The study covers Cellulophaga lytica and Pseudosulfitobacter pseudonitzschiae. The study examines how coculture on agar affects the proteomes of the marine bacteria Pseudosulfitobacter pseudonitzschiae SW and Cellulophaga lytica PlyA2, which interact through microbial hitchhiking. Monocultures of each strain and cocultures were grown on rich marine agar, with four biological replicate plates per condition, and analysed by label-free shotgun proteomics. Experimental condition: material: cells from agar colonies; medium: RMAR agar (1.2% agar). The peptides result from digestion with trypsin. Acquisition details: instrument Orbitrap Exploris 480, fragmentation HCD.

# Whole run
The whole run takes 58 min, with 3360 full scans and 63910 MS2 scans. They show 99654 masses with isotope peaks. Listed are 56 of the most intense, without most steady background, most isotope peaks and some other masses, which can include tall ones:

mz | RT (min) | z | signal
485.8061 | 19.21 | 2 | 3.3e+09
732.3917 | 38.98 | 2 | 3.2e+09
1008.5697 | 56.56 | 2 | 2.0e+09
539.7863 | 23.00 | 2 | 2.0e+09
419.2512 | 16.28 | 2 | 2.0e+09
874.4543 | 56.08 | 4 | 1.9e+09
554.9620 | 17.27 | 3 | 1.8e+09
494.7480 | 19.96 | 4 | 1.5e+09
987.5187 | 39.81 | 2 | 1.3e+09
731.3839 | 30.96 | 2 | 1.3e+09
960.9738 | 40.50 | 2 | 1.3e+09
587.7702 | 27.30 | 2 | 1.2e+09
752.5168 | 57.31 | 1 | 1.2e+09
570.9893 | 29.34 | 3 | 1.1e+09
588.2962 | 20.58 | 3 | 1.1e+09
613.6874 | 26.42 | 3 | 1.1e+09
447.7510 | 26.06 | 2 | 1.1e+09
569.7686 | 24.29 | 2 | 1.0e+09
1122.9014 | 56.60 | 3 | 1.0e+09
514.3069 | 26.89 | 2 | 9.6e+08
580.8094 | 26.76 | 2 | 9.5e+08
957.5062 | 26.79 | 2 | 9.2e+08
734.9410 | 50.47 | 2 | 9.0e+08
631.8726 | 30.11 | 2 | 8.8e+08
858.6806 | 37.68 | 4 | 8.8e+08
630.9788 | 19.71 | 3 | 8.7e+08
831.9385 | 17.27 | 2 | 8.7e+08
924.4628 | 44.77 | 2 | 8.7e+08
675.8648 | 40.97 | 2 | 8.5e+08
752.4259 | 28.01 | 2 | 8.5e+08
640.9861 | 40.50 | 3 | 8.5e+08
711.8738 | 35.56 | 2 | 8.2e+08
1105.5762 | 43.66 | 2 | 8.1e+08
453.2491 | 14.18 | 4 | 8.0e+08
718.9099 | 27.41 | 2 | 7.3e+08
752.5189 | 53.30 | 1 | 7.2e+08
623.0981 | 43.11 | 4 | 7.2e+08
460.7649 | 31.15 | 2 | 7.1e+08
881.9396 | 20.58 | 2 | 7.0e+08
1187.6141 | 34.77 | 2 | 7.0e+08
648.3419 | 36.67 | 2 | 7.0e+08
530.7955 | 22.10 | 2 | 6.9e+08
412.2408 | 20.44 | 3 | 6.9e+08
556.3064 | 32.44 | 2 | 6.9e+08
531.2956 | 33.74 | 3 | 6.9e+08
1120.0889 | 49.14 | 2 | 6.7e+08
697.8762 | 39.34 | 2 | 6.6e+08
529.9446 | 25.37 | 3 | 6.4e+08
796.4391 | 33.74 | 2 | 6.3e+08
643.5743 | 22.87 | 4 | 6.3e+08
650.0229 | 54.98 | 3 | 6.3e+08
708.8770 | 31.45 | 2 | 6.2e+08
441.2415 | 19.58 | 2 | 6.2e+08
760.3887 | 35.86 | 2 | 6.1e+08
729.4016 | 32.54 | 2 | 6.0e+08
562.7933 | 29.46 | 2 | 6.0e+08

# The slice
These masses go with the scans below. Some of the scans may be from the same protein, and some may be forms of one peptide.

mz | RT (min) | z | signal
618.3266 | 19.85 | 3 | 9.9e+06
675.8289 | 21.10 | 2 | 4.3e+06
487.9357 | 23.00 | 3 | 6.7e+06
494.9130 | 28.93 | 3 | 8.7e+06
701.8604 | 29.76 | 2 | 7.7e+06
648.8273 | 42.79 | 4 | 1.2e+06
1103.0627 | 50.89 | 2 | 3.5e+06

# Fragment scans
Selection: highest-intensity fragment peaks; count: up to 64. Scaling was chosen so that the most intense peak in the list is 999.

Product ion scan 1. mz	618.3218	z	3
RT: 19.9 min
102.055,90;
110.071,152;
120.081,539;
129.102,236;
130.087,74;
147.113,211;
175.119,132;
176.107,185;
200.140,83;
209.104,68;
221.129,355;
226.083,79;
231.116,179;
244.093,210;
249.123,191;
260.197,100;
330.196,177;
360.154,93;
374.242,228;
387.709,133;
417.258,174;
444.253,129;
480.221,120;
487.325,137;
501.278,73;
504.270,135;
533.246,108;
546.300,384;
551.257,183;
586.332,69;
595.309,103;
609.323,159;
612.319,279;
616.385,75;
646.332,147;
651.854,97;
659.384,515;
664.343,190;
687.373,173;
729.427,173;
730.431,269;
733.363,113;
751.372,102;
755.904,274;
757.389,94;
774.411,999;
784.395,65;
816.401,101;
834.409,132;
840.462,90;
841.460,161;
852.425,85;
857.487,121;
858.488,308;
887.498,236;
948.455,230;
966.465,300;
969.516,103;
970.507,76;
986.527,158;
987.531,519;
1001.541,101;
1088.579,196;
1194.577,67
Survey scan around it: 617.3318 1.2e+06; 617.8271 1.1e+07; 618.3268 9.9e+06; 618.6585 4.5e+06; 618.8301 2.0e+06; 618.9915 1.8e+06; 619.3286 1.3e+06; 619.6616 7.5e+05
Annotated peaks: [(175.119, "y1"), (417.258, "y3"), (546.300, "y4"), (659.384, "y5"), (330.196, "y5²⁺"), (774.411, "y6"), (387.709, "y6²⁺"), (887.498, "y7"), (444.253, "y7²⁺"), (1001.541, "y8"), (501.278, "y8²⁺"), (595.309, "y10²⁺"), (651.854, "y11²⁺"), (687.373, "y12²⁺"), (755.904, "y13²⁺"), (504.270, "y13³⁺"), (244.093, "b2"), (480.221, "b4"), (551.257, "b5"), (664.343, "b6"), (751.372, "b7"), (852.425, "b8"), (966.465, "b9"), (1194.577, "b11"), (757.389, "y6-NH3"), (226.083, "b2-H2O"), (533.246, "b5-H2O"), (646.332, "b6-H2O"), (733.363, "b7-H2O"), (834.409, "b8-H2O"), (948.455, "b9-H2O"), (102.055, "a1"), (612.319, "parent-H2O³⁺"), (209.104, "internal-HA"), (110.071, "imm(H)")]
Assignment: ENVHALSTNIDLENKR (prob. 0.99)
Protein: TonB-dependent receptor (Celly_1068, F0REU2)

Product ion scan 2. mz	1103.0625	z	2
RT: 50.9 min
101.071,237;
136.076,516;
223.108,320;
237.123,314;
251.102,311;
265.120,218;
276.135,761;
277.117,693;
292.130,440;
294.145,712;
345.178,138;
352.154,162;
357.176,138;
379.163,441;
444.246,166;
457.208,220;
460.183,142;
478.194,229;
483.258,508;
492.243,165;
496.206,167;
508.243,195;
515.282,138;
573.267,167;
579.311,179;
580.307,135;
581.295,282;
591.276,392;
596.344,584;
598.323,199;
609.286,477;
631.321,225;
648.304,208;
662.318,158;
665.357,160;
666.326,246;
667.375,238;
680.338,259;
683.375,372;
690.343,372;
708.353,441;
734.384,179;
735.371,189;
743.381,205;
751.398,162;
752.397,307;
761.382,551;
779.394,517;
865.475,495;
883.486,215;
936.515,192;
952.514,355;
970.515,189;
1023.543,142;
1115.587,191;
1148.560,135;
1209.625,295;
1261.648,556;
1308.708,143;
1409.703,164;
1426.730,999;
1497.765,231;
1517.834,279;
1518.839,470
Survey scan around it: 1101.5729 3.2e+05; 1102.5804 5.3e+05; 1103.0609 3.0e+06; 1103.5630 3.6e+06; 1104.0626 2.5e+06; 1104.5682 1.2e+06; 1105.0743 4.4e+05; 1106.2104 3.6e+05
Annotated peaks: [(294.145, "y2"), (457.208, "y3"), (1426.730, "y13"), (1497.765, "y14"), (265.120, "b2"), (352.154, "b3"), (496.206, "b5"), (609.286, "b6"), (708.353, "b7"), (779.394, "b8"), (1148.560, "b12"), (1261.648, "b13"), (276.135, "y2-H2O"), (277.117, "y2-NH3"), (1409.703, "y13-NH3"), (478.194, "b5-H2O"), (591.276, "b6-H2O"), (690.343, "b7-H2O"), (761.382, "b8-H2O"), (237.123, "a2"), (581.295, "a6"), (751.398, "a8"), (223.108, "internal-YS-CO"), (251.102, "internal-YS"), (292.130, "internal-YQ"), (345.178, "internal-SSGI"), (379.163, "internal-SYQ"), (483.258, "internal-PGTNL"), (492.243, "internal-ISYQ"), (596.344, "internal-PGTNLI"), (101.071, "imm(Q)"), (136.076, "imm(Y)")]
Assignment: TYSSGIVAPGTNLISSISYQF (prob. 0.99)
Protein: TonB-dependent receptor (Celly_1068, F0REU2)

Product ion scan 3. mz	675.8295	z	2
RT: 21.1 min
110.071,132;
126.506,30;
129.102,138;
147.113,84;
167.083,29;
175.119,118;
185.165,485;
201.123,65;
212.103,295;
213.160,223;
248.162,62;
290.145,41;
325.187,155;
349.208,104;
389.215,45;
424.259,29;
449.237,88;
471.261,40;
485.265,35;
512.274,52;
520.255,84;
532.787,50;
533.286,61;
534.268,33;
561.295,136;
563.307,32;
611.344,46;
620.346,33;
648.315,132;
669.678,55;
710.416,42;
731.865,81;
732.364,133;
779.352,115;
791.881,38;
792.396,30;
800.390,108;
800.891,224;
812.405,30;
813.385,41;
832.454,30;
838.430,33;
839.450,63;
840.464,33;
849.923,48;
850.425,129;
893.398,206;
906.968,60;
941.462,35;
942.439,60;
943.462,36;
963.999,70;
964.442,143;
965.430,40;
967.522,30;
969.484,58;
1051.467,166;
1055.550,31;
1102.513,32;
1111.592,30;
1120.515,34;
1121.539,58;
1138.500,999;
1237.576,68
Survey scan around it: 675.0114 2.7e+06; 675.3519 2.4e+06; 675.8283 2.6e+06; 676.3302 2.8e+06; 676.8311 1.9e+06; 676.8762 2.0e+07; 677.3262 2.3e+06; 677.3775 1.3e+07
Annotated peaks: [(175.119, "y1"), (290.145, "y2"), (389.215, "y3"), (520.255, "y4"), (648.315, "y5"), (779.352, "y6"), (893.398, "y7"), (964.442, "y8"), (1051.467, "y9"), (1138.500, "y10"), (1237.576, "y11"), (213.160, "b2"), (185.165, "a2")]
Assignment: IVSSANMQMVDR (prob. 0.99)
Protein: Phosphate-selective porin O and P (Celly_1652, F0RAS0)
Another precursor seems to contribute: EVGPQEVVYTTK (2+, m/z 675.35): y1 147.113, y2 248.162, y3 349.208, y4 512.274, y5 611.344, b8 838.430, y7 839.450

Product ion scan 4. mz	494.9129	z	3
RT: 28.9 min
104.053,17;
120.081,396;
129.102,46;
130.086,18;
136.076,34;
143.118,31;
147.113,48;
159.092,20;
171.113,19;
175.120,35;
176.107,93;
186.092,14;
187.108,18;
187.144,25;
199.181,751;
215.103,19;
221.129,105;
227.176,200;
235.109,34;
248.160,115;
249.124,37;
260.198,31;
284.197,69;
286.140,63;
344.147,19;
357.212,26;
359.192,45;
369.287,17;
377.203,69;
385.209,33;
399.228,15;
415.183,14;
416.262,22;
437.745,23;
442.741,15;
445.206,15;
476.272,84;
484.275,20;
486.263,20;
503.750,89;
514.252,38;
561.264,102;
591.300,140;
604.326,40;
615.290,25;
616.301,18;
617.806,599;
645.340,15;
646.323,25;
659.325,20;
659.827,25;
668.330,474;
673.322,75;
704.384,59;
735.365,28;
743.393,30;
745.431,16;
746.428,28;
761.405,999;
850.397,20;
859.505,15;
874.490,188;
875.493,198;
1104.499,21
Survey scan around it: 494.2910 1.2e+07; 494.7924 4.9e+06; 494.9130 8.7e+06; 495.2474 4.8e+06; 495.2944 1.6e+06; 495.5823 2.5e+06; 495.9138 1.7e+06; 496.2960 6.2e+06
Annotated peaks: [(175.120, "y1"), (416.262, "y3"), (604.326, "y5"), (735.365, "y6"), (850.397, "y7"), (503.750, "y8²⁺"), (561.264, "y9²⁺"), (617.806, "y10²⁺"), (668.330, "y11²⁺"), (249.124, "b2"), (1104.499, "y9-NH3"), (659.325, "y11-H2O²⁺"), (221.129, "a2"), (104.053, "imm(M)"), (120.081, "imm(F)"), (659.827, "y11-H2O²⁺ M+1")]
Assignment: FTIDRDMGMQLR (prob. 0.99)
Protein: Phosphate-selective porin O and P (Celly_1652, F0RAS0)
Another precursor seems to contribute: LLGIDVETK (2+, m/z 494.29): y1 147.113, b2 227.176, y2 248.160, b3 284.197, y3 377.203, y4 476.272, y5 591.300, y6 704.384, y7 761.405, y8 874.490

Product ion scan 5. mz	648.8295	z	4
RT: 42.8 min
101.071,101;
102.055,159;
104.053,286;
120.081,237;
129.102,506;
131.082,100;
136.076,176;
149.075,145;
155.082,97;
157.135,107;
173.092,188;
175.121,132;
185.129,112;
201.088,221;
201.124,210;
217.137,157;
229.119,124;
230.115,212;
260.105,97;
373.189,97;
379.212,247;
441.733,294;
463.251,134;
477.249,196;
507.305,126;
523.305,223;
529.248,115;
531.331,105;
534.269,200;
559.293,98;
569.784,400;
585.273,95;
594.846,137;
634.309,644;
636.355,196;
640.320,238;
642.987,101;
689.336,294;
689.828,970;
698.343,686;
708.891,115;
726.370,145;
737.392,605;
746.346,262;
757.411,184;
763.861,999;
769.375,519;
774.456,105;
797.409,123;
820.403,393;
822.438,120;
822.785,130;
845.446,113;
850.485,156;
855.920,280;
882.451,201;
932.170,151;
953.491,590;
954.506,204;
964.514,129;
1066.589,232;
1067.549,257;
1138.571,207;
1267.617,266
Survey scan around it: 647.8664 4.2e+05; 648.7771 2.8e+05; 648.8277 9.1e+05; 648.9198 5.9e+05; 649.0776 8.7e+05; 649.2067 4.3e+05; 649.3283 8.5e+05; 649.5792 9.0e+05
Annotated peaks: nothing assigned
Assignment: not identified

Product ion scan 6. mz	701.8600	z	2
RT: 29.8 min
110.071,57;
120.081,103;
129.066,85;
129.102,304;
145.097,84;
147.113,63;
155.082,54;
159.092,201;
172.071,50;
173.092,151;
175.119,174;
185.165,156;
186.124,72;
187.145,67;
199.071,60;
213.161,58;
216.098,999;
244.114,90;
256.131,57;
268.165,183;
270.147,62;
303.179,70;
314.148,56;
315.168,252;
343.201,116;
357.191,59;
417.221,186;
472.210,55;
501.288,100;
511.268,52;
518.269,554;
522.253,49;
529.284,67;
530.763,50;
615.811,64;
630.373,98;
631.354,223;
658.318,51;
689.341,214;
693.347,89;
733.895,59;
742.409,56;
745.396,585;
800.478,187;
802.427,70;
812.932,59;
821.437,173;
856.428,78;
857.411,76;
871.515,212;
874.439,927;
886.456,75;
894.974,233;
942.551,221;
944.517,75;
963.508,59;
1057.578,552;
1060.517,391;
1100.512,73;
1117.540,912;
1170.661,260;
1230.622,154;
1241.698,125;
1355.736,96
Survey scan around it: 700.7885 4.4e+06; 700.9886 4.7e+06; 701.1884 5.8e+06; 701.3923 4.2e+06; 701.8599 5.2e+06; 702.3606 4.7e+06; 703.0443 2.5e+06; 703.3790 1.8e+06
Annotated peaks: [(175.119, "y1"), (303.179, "y2"), (417.221, "y3"), (518.269, "y4"), (631.354, "y5"), (745.396, "y6"), (874.439, "y7"), (1060.517, "y8"), (530.763, "y8²⁺"), (1117.540, "y9"), (1230.622, "y10"), (615.811, "y10²⁺"), (173.092, "b2"), (343.201, "b4"), (658.318, "b6"), (856.428, "y7-H2O"), (857.411, "y7-NH3"), (522.253, "y8-NH3²⁺"), (1100.512, "y9-NH3"), (155.082, "b2-H2O"), (268.165, "b3-H2O"), (511.268, "b5-H2O"), (145.097, "a2"), (693.347, "parent-NH3²⁺"), (357.191, "internal-LGW"), (159.092, "imm(W)")]
Assignment: ATLGWENITNQR (prob. 0.99)
Protein: TonB-dependent receptor (Celly_1068, F0REU2)
Another precursor seems to contribute: TNVFGTQNAIDAAVANNVKR (3+, m/z 701.71): b2 216.098, b3 315.168, y5 630.373, y7 800.478, y8 871.515, y9 942.551, y10 1057.578, y11 1170.661, y12 1241.698, y13 1355.736

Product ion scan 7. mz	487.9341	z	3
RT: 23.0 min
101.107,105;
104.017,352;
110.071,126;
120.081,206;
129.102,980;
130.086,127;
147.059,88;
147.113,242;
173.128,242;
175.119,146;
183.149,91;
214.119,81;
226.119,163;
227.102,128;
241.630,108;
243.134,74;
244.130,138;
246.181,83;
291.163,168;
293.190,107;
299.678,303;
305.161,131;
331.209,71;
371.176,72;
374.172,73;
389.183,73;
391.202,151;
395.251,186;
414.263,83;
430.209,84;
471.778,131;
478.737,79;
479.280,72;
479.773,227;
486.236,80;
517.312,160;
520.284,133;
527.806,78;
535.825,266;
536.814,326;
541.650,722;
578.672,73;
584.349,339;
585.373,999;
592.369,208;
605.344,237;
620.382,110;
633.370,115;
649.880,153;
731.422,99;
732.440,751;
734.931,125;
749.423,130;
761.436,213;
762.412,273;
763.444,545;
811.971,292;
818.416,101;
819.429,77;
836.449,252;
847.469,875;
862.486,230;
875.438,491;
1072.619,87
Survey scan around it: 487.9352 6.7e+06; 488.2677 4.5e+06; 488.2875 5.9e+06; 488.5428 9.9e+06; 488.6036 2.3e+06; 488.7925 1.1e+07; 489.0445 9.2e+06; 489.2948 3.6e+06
Annotated peaks: [(147.113, "y1"), (246.181, "y2"), (620.382, "y5"), (749.423, "y6"), (836.449, "y7"), (478.737, "b8²⁺"), (129.102, "y1-H2O"), (130.086, "y1-NH3"), (731.422, "y6-H2O"), (819.429, "y7-NH3"), (305.161, "b5-NH3²⁺"), (101.107, "imm(K)"), (110.071, "imm(H)"), (120.081, "imm(F)")]
Assignment: HKFNVSENFIVK (prob. 0.90)
Protein: Phosphate-selective porin O and P (Celly_1652, F0RAS0)

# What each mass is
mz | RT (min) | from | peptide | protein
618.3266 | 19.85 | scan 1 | ENVHALSTNIDLENKR | TonB-dependent receptor (F0REU2)
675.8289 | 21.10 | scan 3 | IVSSANMQMVDR | Phosphate-selective porin O and P (F0RAS0)
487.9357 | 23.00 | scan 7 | HKFNVSENFIVK | Phosphate-selective porin O and P (F0RAS0)
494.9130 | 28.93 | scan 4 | FTIDRDMGMQLR | Phosphate-selective porin O and P (F0RAS0)
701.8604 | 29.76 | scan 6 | ATLGWENITNQR | TonB-dependent receptor (F0REU2)
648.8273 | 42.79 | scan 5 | unassigned | -
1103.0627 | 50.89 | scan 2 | TYSSGIVAPGTNLISSISYQF | TonB-dependent receptor (F0REU2)

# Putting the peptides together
- Scans 1, 2 and 6: 3 peptides of TonB-dependent receptor (Celly_1068, F0REU2). These scans cover residues 424-439, 769-780 and 783-803 of its 803 residues.
- Scans 3, 4 and 7: 3 peptides of Phosphate-selective porin O and P (Celly_1652, F0RAS0). These scans cover residues 147-158 and 165-188 of its 401 residues.